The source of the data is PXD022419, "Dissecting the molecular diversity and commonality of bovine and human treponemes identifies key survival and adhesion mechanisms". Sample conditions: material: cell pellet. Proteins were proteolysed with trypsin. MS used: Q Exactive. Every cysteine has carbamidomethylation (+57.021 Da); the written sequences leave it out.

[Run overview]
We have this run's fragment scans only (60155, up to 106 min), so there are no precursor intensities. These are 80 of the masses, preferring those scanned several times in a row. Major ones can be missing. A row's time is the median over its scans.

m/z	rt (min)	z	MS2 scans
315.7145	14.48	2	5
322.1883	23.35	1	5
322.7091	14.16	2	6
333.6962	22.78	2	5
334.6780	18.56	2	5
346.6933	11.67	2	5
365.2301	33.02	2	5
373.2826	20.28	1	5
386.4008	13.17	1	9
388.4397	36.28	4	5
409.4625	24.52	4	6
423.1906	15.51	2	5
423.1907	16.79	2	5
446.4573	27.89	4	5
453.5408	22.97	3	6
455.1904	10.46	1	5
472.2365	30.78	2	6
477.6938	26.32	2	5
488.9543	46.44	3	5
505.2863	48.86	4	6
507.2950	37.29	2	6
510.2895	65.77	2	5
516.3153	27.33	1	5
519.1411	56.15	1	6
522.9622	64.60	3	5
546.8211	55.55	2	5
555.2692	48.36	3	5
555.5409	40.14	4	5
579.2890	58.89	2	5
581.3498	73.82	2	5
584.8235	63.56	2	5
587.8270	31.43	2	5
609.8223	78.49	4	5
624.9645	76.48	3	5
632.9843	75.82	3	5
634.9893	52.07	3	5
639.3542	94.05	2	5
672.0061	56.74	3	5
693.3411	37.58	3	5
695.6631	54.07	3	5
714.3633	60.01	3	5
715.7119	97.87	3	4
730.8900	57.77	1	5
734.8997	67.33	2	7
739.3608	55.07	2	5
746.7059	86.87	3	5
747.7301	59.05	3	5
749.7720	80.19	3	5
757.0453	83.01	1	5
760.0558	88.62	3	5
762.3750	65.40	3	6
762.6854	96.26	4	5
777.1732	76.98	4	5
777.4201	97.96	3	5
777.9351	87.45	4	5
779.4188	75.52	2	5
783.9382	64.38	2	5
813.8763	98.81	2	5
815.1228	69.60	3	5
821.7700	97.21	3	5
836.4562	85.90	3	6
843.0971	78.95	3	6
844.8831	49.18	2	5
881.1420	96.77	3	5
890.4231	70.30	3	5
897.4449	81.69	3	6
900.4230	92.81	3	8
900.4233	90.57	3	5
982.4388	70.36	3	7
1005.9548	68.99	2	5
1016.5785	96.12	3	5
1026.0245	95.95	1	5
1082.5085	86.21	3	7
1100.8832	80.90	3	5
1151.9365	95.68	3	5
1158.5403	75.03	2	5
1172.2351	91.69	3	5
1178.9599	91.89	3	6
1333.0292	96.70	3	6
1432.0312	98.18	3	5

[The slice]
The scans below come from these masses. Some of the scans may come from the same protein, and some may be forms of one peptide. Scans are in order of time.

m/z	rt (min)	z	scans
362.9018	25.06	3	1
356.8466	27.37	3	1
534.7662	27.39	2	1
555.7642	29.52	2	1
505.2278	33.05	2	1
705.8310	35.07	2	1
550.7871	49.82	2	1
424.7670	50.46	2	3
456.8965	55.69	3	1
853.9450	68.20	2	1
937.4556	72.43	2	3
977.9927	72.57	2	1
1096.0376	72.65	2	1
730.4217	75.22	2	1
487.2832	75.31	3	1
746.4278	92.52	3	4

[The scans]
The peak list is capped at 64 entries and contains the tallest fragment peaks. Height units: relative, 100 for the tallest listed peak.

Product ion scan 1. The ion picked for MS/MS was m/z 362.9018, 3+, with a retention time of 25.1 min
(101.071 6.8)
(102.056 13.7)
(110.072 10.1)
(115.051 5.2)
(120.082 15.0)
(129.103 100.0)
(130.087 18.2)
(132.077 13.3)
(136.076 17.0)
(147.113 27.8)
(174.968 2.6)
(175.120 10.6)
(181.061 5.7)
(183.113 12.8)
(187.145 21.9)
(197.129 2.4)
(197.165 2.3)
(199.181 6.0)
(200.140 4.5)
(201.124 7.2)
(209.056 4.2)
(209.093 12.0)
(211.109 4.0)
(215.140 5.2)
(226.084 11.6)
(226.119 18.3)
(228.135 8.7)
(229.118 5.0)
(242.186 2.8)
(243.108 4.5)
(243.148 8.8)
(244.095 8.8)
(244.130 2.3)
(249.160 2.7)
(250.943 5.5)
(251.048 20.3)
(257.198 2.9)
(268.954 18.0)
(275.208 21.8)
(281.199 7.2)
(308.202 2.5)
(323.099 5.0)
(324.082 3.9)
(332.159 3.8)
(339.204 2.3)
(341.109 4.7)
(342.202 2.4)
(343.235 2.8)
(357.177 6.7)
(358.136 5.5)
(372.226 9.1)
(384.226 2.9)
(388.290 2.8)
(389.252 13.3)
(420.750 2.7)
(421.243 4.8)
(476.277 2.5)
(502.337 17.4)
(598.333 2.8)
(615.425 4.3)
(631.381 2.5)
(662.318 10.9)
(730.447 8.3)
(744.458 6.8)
Fragment ions:
- imm(E), 102.056
- y1-H2O, 129.103
- y1-NH3, 130.087
- y1, 147.113
- y2-H2O, 257.198
- y2, 275.208
- b3, 343.235
- y3, 388.290
- y4, 502.337
- y5, 631.381
- y6, 744.458
Best candidate: KTLLENIKK
Assignment confidence: 80%
Could also be: KLTLEGGLKK (5%)

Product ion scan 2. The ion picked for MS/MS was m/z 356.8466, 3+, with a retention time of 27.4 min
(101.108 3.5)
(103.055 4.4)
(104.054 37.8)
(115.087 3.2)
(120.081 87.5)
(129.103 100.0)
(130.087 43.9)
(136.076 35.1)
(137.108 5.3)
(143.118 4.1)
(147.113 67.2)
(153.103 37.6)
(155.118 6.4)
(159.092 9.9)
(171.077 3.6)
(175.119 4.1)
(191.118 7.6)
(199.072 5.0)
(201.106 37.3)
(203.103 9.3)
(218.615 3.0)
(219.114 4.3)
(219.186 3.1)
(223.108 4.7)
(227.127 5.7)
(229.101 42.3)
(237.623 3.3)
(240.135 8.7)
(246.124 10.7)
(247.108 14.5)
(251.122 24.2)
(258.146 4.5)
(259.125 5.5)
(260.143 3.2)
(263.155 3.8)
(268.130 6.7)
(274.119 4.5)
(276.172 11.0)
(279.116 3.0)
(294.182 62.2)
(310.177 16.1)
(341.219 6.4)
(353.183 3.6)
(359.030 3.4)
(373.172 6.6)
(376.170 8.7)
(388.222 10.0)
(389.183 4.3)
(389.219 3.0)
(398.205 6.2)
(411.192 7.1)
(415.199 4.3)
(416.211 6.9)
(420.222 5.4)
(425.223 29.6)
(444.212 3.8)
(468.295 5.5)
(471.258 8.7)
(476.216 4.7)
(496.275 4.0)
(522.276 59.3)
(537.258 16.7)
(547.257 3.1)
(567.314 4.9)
Fragment ions:
- imm(K), 101.108
- imm(M), 104.054
- imm(F), 120.081
- y1-H2O, 129.103
- y1-NH3, 130.087
- y1, 147.113
- int. PM-CO, 201.106
- int. PM, 229.101
- int. KE-H2O, 240.135
- int. MF-CO, 251.122
- int. KE, 258.146
- b2, 260.143
- y2-H2O, 276.172
- int. MF, 279.116
- y2, 294.182
- int. PMF, 376.170
- b3, 389.183
- y3, 425.223
- b4, 476.216
- y4, 522.276
- b5, 547.257
Best candidate: MKESAPMFK
Assignment confidence: 99%
Could also be: nothing close
From: Uncharacterized protein (FUT82_14460, A0A0B7GZG6, Treponema phagedenis)

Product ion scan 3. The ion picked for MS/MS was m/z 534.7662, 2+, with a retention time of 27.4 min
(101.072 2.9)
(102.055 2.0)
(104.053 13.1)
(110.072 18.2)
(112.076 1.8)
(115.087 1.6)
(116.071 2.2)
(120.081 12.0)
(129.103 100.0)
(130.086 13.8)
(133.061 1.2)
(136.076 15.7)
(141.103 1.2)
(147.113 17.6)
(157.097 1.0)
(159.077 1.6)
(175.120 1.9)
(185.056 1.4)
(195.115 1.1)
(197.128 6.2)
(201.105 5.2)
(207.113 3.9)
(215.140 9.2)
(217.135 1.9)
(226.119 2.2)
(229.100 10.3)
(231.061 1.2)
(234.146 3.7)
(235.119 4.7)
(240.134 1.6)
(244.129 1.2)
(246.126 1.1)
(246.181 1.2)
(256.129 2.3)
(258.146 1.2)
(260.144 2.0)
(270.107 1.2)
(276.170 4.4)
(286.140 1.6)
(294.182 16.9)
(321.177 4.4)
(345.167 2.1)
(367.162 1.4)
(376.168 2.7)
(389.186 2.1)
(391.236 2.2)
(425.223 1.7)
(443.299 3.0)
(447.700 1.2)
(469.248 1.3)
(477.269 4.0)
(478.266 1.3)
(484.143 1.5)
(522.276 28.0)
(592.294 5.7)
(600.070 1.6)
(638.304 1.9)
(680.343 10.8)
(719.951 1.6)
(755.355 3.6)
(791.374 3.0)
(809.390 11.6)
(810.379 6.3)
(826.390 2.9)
The same neutral mass as scan 2, in a different charge state and at about the same time. Recurring here: scan 2's b2, b3, y1, y2, y3 and y4.
Fragment ions:
- imm(E), 102.055
- imm(M), 104.053
- imm(F), 120.081
- y1-H2O, 129.103
- y1-NH3, 130.086
- y1, 147.113
- int. SAP, 256.129
- b2, 260.144
- y2-H2O, 276.170
- y2, 294.182
- int. PMF, 376.168
- b3, 389.186
- y3, 425.223
- y8++, 469.248
- y4, 522.276
- y6, 680.343
- y7-H2O, 791.374
- y7, 809.390
Best candidate: MKESAPMFK
Assignment confidence: 99%
Could also be: nothing close
From: Uncharacterized protein (FUT82_14460, A0A0B7GZG6, Treponema phagedenis)

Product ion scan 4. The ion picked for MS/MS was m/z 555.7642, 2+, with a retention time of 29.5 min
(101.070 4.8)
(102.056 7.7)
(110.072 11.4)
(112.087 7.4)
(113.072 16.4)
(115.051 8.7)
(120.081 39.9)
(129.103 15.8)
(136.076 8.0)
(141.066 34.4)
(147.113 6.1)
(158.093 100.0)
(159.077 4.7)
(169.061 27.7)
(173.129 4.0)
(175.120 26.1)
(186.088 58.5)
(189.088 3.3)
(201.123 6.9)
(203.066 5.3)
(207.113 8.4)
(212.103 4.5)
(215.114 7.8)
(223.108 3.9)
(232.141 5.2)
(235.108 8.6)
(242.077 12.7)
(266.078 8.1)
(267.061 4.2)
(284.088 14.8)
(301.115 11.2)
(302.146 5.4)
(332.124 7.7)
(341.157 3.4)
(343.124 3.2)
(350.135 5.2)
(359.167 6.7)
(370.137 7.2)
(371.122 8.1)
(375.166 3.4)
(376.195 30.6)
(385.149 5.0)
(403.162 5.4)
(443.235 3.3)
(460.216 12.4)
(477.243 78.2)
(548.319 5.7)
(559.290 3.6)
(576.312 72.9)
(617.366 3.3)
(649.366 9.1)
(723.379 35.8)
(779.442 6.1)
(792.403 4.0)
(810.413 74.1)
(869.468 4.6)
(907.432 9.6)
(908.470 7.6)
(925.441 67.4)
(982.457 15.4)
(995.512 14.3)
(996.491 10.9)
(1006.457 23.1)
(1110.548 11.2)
Fragment ions:
- imm(R-NH3), 112.087
- imm(F), 120.081
- int. TG-H2O, 141.066
- a2, 158.093
- int. TG, 159.077
- b2-NH3, 169.061
- int. VT-CO, 173.129
- y1, 175.120
- b2, 186.088
- int. VT, 201.123
- int. DS, 203.066
- int. SF-CO, 207.113
- y2-NH3, 215.114
- y2, 232.141
- int. SF, 235.108
- b3-NH3, 284.088
- b3, 301.115
- y3-NH3, 302.146
- int. DSF-H2O, 332.124
- int. DSF, 350.135
- y4-NH3, 359.167
- b4-H2O, 370.137
- b4-NH3, 371.122
- y4, 376.195
- y5-NH3, 460.216
- y5, 477.243
- y6-NH3, 559.290
- y6, 576.312
- y7, 723.379
- y8-H2O, 792.403
- y8, 810.413
- y9-H2O, 907.432
- y9, 925.441
Best candidate: NADSFVTGSGR
Assignment confidence: 99%
Could also be: nothing close
From: Uncharacterized protein (FUT82_14460, A0A0B7GZG6, Treponema phagedenis)

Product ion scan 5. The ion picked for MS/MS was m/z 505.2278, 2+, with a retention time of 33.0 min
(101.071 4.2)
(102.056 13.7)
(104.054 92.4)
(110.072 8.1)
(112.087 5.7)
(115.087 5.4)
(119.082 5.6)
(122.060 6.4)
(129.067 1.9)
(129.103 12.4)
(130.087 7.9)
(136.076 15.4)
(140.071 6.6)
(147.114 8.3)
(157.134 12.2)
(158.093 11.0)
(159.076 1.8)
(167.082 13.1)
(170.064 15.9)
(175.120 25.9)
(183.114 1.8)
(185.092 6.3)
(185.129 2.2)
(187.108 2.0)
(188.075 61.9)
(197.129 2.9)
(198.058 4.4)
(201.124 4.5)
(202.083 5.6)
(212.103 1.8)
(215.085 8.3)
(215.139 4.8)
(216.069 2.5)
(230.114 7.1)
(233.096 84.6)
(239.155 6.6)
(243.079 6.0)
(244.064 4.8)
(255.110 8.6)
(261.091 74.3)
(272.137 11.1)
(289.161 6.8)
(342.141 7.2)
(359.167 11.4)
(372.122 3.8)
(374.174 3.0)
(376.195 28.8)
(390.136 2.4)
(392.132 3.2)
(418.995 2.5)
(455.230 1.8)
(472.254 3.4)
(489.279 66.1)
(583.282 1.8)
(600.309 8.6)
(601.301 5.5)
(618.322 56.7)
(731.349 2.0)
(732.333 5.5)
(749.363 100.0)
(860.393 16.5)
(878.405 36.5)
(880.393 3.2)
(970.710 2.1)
Fragment ions:
- imm(E), 102.056
- imm(M), 104.054
- imm(R-NH3), 112.087
- y1-NH3, 158.093
- y1, 175.120
- int. LS-H2O, 183.114
- int. LS, 201.124
- int. SN, 202.083
- a2, 233.096
- b2-H2O, 243.079
- b2, 261.091
- y2-NH3, 272.137
- y2, 289.161
- y3-NH3, 359.167
- int. EME-H2O, 372.122
- int. MEL, 374.174
- y3, 376.195
- int. EME, 390.136
- b3, 392.132
- y4-NH3, 472.254
- y4, 489.279
- y5-H2O, 600.309
- y5-NH3, 601.301
- y5, 618.322
- y6-H2O, 731.349
- y6-NH3, 732.333
- y6, 749.363
- y7-H2O, 860.393
- y7, 878.405
Best candidate: MEMELSNR
Assignment confidence: 99%
Could also be: nothing close
From: Uncharacterized protein (FUT82_14460, A0A0B7GZG6, Treponema phagedenis)

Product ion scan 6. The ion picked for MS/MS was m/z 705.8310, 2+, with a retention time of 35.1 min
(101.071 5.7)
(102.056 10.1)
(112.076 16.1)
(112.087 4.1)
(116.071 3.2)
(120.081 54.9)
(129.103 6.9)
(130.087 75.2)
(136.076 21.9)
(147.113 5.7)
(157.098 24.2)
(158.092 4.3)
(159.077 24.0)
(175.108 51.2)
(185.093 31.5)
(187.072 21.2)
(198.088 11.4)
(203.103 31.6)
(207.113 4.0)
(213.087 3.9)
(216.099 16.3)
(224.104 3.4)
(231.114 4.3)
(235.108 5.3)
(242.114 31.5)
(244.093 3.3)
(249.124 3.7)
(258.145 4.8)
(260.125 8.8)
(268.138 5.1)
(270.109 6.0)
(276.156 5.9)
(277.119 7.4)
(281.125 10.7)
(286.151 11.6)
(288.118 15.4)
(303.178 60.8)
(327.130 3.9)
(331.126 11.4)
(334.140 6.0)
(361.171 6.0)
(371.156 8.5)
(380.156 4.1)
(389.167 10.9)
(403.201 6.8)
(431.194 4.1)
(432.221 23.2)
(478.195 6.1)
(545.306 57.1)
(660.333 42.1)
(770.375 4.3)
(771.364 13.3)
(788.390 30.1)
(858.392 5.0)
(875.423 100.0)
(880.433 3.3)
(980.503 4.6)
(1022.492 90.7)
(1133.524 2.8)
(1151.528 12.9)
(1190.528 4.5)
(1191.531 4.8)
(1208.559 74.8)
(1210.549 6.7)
Fragment ions:
- imm(Q), 101.071
- imm(E), 102.056
- imm(R-NH3), 112.087
- imm(F), 120.081
- y1-NH3, 158.092
- int. TG, 159.077
- a2, 175.108
- b2-H2O, 185.093
- int. GE, 187.072
- int. SQ-H2O, 198.088
- b2, 203.103
- int. FS-CO, 207.113
- int. SQ, 216.099
- int. FS, 235.108
- b3-H2O, 242.114
- int. QD, 244.093
- int. EF-CO, 249.124
- b3, 260.125
- int. TGE-H2O, 270.109
- int. EF, 277.119
- y2-NH3, 286.151
- int. TGE, 288.118
- y2, 303.178
- int. SQD, 331.126
- int. GEF, 334.140
- a4, 361.171
- b4-H2O, 371.156
- b4, 389.167
- y3, 432.221
- int. FSQD, 478.195
- y4, 545.306
- y5, 660.333
- y6-H2O, 770.375
- y6-NH3, 771.364
- y6, 788.390
- y7-NH3, 858.392
- y7, 875.423
- y8, 1022.492
- y9-H2O, 1133.524
- y9, 1151.528
- y10-NH3, 1191.531
- y10, 1208.559
Best candidate: TTGEFSQDIEQR
Assignment confidence: 99%
Could also be: nothing close
From: Uncharacterized protein (FUT82_04710, A0A0B7GT66, Treponema phagedenis)

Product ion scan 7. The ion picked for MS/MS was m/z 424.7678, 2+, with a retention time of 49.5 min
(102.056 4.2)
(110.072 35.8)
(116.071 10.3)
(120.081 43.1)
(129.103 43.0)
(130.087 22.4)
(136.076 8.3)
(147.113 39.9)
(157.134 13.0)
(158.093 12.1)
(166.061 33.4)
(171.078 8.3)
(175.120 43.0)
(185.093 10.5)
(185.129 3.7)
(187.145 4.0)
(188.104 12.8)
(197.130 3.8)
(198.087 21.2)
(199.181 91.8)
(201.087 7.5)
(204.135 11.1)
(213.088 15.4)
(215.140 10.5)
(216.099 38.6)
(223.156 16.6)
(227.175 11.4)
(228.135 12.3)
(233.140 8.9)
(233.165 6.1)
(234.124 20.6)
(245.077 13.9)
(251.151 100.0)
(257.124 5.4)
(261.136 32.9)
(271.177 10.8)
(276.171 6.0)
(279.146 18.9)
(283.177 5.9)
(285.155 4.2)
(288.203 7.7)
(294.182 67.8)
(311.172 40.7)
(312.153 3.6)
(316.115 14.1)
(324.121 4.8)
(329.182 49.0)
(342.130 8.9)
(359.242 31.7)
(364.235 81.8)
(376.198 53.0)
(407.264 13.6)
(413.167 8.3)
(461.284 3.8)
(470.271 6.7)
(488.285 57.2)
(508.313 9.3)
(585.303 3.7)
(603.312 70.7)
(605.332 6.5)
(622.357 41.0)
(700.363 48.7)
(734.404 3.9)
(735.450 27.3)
Fragment ions:
- imm(F), 120.081
- y1-H2O, 129.103
- y1-NH3, 130.087
- y1, 147.113
- a2, 199.181
- b2, 227.175
- y2-H2O, 276.171
- y2, 294.182
- int. LNT-H2O, 311.172
- int. LNT, 329.182
- y3, 407.264
- y4, 508.313
- y5-NH3, 605.332
- y5, 622.357
Best candidate: LLNTLFK
Assignment confidence: 99%
Could also be: nothing close
From: ATP-binding/permease protein CydD (cydD, A0A0B7GWL7, Treponema phagedenis)
Likely co-fragmented peptide: IHIPLPDEAIR (3+), giving y1 175.120, b2 251.151, y2 288.203, y3 359.242, b3 364.235, b4 461.284, y4 488.285, y5 603.312, y6 700.363

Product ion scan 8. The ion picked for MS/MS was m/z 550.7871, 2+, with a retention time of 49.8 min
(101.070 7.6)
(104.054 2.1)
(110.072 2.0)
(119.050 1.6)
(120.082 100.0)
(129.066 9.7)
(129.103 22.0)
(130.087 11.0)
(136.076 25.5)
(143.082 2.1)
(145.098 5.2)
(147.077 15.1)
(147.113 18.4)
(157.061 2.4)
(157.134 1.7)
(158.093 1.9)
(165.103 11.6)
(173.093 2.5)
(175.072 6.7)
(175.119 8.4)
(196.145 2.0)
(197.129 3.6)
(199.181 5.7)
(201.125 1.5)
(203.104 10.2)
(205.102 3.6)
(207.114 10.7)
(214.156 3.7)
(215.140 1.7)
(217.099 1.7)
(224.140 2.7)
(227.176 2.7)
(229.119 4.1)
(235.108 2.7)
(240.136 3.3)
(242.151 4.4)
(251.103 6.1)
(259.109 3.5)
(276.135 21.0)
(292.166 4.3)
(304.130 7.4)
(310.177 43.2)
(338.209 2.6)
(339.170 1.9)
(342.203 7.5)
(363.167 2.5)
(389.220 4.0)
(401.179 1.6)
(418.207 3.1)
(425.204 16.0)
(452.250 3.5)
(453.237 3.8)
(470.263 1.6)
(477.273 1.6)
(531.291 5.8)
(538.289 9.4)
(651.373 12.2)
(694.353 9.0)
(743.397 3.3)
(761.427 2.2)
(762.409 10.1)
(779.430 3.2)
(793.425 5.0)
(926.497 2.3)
Fragment ions:
- imm(F), 120.082
- y1-H2O, 129.103
- y1-NH3, 130.087
- imm(Y), 136.076
- a2, 147.077
- y1, 147.113
- b2-H2O, 157.061
- b2, 175.072
- int. LI-CO, 199.181
- int. ID-CO, 201.125
- int. SF-CO, 207.114
- int. QL-CO, 214.156
- int. SF-H2O, 217.099
- int. LI, 227.176
- int. ID, 229.119
- int. SF, 235.108
- int. QL, 242.151
- int. FQ, 276.135
- y2-H2O, 292.166
- b3-H2O, 304.130
- y2, 310.177
- int. LID, 342.203
- int. SFQ, 363.167
- int. FQL, 389.220
- y3, 425.204
- int. QLID, 470.263
- y4, 538.289
- y5, 651.373
- y6-H2O, 761.427
- y6-NH3, 762.409
- y6, 779.430
- y7, 926.497
Best candidate: SSFQLIDYK
Assignment confidence: 99%
Could also be: nothing close
From: Uncharacterized protein (FUT82_04710, A0A0B7GT66, Treponema phagedenis)
Likely co-fragmented peptide: TAIEKEAIVYLQDR (3+), giving b2 173.093, y1 175.119, y3 418.207, y4 531.291, y5 694.353, b7 743.397, y6 793.425

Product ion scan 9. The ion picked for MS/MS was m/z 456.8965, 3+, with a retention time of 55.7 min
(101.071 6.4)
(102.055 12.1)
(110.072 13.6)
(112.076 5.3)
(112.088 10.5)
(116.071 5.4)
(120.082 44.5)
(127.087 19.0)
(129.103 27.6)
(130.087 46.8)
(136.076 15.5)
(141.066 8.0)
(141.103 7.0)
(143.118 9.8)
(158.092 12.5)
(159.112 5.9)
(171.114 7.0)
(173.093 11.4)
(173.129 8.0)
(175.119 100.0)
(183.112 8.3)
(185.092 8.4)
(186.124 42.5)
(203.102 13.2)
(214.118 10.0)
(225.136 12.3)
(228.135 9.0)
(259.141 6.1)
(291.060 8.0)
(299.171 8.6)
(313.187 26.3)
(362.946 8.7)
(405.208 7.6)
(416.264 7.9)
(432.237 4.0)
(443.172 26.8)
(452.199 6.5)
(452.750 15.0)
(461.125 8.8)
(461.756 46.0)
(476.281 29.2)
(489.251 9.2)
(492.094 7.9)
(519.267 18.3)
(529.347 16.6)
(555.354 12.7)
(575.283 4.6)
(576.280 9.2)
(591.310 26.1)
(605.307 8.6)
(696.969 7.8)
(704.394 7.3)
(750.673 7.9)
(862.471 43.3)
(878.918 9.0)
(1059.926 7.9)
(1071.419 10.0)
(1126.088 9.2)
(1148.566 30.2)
Fragment ions:
- imm(Q), 101.071
- imm(E), 102.055
- imm(R-NH3), 112.088
- y1-NH3, 158.092
- y1, 175.119
- b2-H2O, 185.092
- b2, 203.102
- y6++, 405.208
- y7-H2O++, 452.750
- y7++, 461.756
- y8++, 519.267
- y9-NH3++, 575.283
- y9-H2O, 1148.566
Best candidate: TTEDLQILIER with a calcium ion in place of two protons (+37.947 Da); the site is not settled
Assignment confidence: 90%
Could also be: nothing close
From: Aldehyde-alcohol dehydrogenase (adhE, A0A0B7H3C5, Treponema phagedenis)

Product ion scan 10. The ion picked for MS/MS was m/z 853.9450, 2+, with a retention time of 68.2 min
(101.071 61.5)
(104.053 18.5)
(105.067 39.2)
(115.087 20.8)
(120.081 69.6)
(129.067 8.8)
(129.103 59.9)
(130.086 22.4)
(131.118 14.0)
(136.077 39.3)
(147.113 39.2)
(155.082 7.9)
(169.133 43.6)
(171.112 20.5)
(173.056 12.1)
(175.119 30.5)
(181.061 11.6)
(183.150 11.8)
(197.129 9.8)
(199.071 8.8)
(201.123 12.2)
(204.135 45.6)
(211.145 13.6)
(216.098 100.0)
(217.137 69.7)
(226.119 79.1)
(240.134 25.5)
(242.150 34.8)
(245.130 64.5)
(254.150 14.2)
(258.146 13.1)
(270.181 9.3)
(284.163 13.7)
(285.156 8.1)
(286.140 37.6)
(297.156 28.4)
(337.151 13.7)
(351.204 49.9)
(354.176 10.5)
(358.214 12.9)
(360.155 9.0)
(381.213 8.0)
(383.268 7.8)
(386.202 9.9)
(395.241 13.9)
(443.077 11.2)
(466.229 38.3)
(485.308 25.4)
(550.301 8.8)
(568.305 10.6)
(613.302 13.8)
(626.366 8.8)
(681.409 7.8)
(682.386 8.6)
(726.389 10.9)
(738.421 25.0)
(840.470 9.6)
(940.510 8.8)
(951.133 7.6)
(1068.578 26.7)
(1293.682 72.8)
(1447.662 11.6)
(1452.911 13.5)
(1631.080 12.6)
Fragment ions:
- imm(Q), 101.071
- imm(F), 120.081
- y1-H2O, 129.103
- y1-NH3, 130.086
- y1, 147.113
- b2, 173.056
- y2, 204.135
- a3, 258.146
- b3, 286.140
- int. PQA, 297.156
- y3, 351.204
- int. QPQ, 354.176
- y4, 466.229
- y5, 613.302
- y6, 726.389
- y8, 940.510
- y10, 1068.578
- y12, 1293.682
Best candidate: GDIQPQAGTLLFDFGK
Assignment confidence: 99%
Could also be: nothing close
From: ATP-binding/permease protein CydD (cydD, A0A0B7GWL7, Treponema phagedenis)

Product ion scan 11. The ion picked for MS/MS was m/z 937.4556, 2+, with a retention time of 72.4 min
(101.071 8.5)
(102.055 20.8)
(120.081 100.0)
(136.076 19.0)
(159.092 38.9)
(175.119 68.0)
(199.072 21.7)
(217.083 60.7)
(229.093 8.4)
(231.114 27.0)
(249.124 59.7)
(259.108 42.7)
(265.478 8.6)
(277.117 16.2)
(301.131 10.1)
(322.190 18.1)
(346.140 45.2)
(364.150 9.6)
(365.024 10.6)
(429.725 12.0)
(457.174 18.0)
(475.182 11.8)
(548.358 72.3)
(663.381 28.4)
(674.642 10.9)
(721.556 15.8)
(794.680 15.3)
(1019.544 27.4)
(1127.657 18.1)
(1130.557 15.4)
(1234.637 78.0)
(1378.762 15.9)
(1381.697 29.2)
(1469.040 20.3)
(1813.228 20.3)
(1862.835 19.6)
Fragment ions:
- imm(Q), 101.071
- a1, 102.055
- imm(F), 120.081
- y1, 175.119
- int. SE-H2O, 199.072
- int. SE, 217.083
- a2, 249.124
- b2-H2O, 259.108
- b2, 277.117
- y2, 322.190
- b3-H2O, 346.140
- b3, 364.150
- b4-H2O, 475.182
- y4, 548.358
- y5, 663.381
- y8, 1019.544
- y10, 1234.637
- y11, 1381.697
Best candidate: EFSEFSQEQVDLIFR
Assignment confidence: 99%
Could also be: nothing close
From: Aldehyde-alcohol dehydrogenase (adhE, A0A0B7H3C5, Treponema phagedenis)

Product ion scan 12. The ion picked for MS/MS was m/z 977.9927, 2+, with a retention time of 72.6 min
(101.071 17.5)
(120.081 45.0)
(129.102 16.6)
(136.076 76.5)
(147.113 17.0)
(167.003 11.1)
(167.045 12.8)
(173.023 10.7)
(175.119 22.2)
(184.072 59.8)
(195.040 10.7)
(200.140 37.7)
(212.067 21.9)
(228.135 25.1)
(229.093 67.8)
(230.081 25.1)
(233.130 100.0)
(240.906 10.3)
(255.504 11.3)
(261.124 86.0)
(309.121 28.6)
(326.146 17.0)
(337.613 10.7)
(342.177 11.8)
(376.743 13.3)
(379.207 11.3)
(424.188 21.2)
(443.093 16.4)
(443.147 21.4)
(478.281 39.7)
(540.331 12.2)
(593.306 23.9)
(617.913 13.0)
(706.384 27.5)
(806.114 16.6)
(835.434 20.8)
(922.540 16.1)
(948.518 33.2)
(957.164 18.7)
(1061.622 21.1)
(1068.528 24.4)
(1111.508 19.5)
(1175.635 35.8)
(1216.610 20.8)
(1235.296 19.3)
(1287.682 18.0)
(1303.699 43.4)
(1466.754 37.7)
Fragment ions:
- imm(Q), 101.071
- imm(F), 120.081
- imm(Y), 136.076
- b2-NH3, 212.067
- b2, 229.093
- b3-NH3, 309.121
- b3, 326.146
- int. PYY, 424.188
- y4, 478.281
- y5, 593.306
- y6, 706.384
- y7, 835.434
- y8, 948.518
- y10, 1175.635
- y11, 1303.699
- y12, 1466.754
Best candidate: NNPYYQNLLELDRGFV
Assignment confidence: 99%
Could also be: nothing close
From: ATP-binding/permease protein CydD (cydD, A0A0B7GWL7, Treponema phagedenis)

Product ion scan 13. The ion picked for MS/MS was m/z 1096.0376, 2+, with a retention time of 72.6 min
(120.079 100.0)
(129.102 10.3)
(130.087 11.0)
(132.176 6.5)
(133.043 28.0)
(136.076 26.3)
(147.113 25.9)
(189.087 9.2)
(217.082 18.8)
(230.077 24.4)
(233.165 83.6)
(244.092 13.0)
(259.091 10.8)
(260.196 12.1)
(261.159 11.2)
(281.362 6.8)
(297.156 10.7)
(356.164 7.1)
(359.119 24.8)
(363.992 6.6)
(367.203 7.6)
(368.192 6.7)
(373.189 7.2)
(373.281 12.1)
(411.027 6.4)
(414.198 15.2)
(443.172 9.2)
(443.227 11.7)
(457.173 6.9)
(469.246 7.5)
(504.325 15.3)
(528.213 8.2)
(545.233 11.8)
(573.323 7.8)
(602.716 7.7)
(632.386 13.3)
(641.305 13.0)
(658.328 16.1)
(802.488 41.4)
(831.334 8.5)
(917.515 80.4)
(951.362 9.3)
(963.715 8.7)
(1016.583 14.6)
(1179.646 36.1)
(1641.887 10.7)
Fragment ions:
- imm(F), 120.079
- y1-H2O, 129.102
- y1-NH3, 130.087
- imm(Y), 136.076
- y1, 147.113
- int. DN, 230.077
- a2, 233.165
- int. NE, 244.092
- int. EE, 259.091
- y2, 260.196
- b2, 261.159
- int. DNE, 359.119
- int. IQM, 373.189
- y3, 373.281
- int. N[+0.9840]GIQ, 414.198
- y4, 504.325
- y5, 632.386
- y7, 802.488
- y8, 917.515
- y9, 1016.583
- y10, 1179.646
Best candidate: FIDNEETYYVN[+0.9840]GIQMLLK
Assignment confidence: 99%
Could also be: nothing close
From: Uncharacterized protein (FUT82_04710, A0A0B7GT66, Treponema phagedenis)

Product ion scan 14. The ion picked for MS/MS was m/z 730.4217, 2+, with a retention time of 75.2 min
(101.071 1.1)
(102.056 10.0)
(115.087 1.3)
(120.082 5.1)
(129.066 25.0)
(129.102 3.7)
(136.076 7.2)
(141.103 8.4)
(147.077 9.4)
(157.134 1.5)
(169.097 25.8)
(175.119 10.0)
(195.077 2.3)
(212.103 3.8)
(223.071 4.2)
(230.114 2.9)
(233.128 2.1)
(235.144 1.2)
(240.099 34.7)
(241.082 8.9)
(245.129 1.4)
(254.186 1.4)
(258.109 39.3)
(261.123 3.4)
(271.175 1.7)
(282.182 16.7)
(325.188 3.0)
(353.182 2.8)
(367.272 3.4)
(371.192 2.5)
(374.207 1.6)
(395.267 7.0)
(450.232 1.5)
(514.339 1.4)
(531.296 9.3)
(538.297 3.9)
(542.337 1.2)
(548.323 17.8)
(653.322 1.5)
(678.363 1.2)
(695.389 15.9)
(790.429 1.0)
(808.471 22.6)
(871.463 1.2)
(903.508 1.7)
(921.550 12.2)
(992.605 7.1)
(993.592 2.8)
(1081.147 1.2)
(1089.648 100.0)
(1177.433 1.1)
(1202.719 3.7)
Fragment ions:
- imm(Q), 101.071
- a1, 102.056
- imm(F), 120.082
- imm(Y), 136.076
- int. PA-CO, 141.103
- int. PA, 169.097
- y1, 175.119
- a2, 230.114
- int. PY-CO, 233.128
- b2-H2O, 240.099
- b2-NH3, 241.082
- int. FP, 245.129
- b2, 258.109
- int. PY, 261.123
- y2-NH3, 271.175
- int. IPA, 282.182
- b3-H2O, 353.182
- b3, 371.192
- int. PYL, 374.207
- int. IPAI, 395.267
- b4-H2O, 450.232
- y4-NH3, 531.296
- int. PAILF, 542.337
- y4, 548.323
- y5-NH3, 678.363
- y5, 695.389
- y6, 808.471
- y7, 921.550
- y8, 992.605
- y9, 1089.648
- y10, 1202.719
Best candidate: EQIPAILFPYLR
Assignment confidence: 99%
Could also be: nothing close
From: Uncharacterized protein (FUT82_04710, A0A0B7GT66, Treponema phagedenis)

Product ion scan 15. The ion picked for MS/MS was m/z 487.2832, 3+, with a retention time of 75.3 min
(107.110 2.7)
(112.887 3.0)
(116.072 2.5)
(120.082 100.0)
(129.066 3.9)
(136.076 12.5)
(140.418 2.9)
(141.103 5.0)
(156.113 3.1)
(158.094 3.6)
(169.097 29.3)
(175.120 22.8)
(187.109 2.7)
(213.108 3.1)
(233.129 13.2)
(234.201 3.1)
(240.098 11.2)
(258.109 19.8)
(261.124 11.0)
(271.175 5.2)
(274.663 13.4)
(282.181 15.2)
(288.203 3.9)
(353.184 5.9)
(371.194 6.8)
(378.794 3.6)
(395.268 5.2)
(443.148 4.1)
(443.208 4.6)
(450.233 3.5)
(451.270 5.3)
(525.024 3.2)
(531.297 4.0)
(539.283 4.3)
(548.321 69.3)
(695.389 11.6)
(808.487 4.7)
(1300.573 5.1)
Same neutral mass as scan 14, at another charge and at about the same time. Shared peaks include that scan's b2, b3, y1, y4 and y5.
Fragment ions:
- imm(F), 120.082
- imm(Y), 136.076
- int. PA-CO, 141.103
- y1-NH3, 158.094
- int. PA, 169.097
- y1, 175.120
- int. PY-CO, 233.129
- b2-H2O, 240.098
- b2, 258.109
- int. PY, 261.124
- y2-NH3, 271.175
- y4++, 274.663
- int. IPA, 282.181
- y2, 288.203
- b3-H2O, 353.184
- b3, 371.194
- int. IPAI, 395.268
- b4-H2O, 450.233
- y3, 451.270
- y4-NH3, 531.297
- b5, 539.283
- y4, 548.321
- y5, 695.389
Best candidate: EQIPAILFPYLR
Assignment confidence: 99%
Could also be: nothing close
From: Uncharacterized protein (FUT82_04710, A0A0B7GT66, Treponema phagedenis)

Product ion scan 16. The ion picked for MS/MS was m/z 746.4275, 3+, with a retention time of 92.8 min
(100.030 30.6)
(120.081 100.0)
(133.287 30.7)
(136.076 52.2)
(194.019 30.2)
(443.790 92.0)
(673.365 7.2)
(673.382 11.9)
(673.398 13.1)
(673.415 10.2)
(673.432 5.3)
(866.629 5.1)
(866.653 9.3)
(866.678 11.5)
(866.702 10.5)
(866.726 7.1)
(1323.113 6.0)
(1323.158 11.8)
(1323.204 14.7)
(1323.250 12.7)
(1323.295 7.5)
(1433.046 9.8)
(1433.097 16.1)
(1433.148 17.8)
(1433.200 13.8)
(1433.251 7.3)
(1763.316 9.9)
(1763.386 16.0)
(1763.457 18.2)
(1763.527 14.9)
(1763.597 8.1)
Fragment ions: none
Best candidate: unknown

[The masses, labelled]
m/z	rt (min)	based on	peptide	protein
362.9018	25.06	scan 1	KTLLENIKK (uncertain)	-
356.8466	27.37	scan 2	MKESAPMFK	Uncharacterized protein (A0A0B7GZG6)
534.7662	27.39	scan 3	MKESAPMFK	Uncharacterized protein (A0A0B7GZG6)
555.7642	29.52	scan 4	NADSFVTGSGR	Uncharacterized protein (A0A0B7GZG6)
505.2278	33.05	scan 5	MEMELSNR	Uncharacterized protein (A0A0B7GZG6)
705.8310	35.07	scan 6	TTGEFSQDIEQR	Uncharacterized protein (A0A0B7GT66)
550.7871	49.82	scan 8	SSFQLIDYK	Uncharacterized protein (A0A0B7GT66)
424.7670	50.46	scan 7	LLNTLFK	cydD
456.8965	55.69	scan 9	TTEDLQILIER with a calcium ion in place of two protons (+37.947 Da) (unlocalised)	adhE
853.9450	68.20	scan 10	GDIQPQAGTLLFDFGK	cydD
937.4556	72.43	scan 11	EFSEFSQEQVDLIFR	adhE
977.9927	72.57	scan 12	NNPYYQNLLELDRGFV	cydD
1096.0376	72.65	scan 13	FIDNEETYYVN[+0.9840]GIQMLLK	Uncharacterized protein (A0A0B7GT66)
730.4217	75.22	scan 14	EQIPAILFPYLR	Uncharacterized protein (A0A0B7GT66)
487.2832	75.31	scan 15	EQIPAILFPYLR	Uncharacterized protein (A0A0B7GT66)
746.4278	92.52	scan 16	unknown	-

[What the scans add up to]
- Scans 2, 3, 4 and 5: 3 peptides of Uncharacterized protein (FUT82_14460, A0A0B7GZG6, Treponema phagedenis). These scans cover residues 38-45, 85-93 and 138-148 of its 277 residues.
- Scans 6, 8, 13, 14 and 15: 4 peptides of Uncharacterized protein (FUT82_04710, A0A0B7GT66, Treponema phagedenis). These scans cover residues 9-17, 53-70, 91-102 and 106-117 of its 158 residues.
- Scans 7, 10 and 12: 3 peptides of ATP-binding/permease protein CydD (cydD, A0A0B7GWL7, Treponema phagedenis). These scans cover residues 397-412, 527-533 and 576-591 of its 591 residues.
- Scans 9 and 11: 2 peptides of Aldehyde-alcohol dehydrogenase (adhE, A0A0B7H3C5, Treponema phagedenis). These scans cover residues 5-15 and 22-36 of its 884 residues.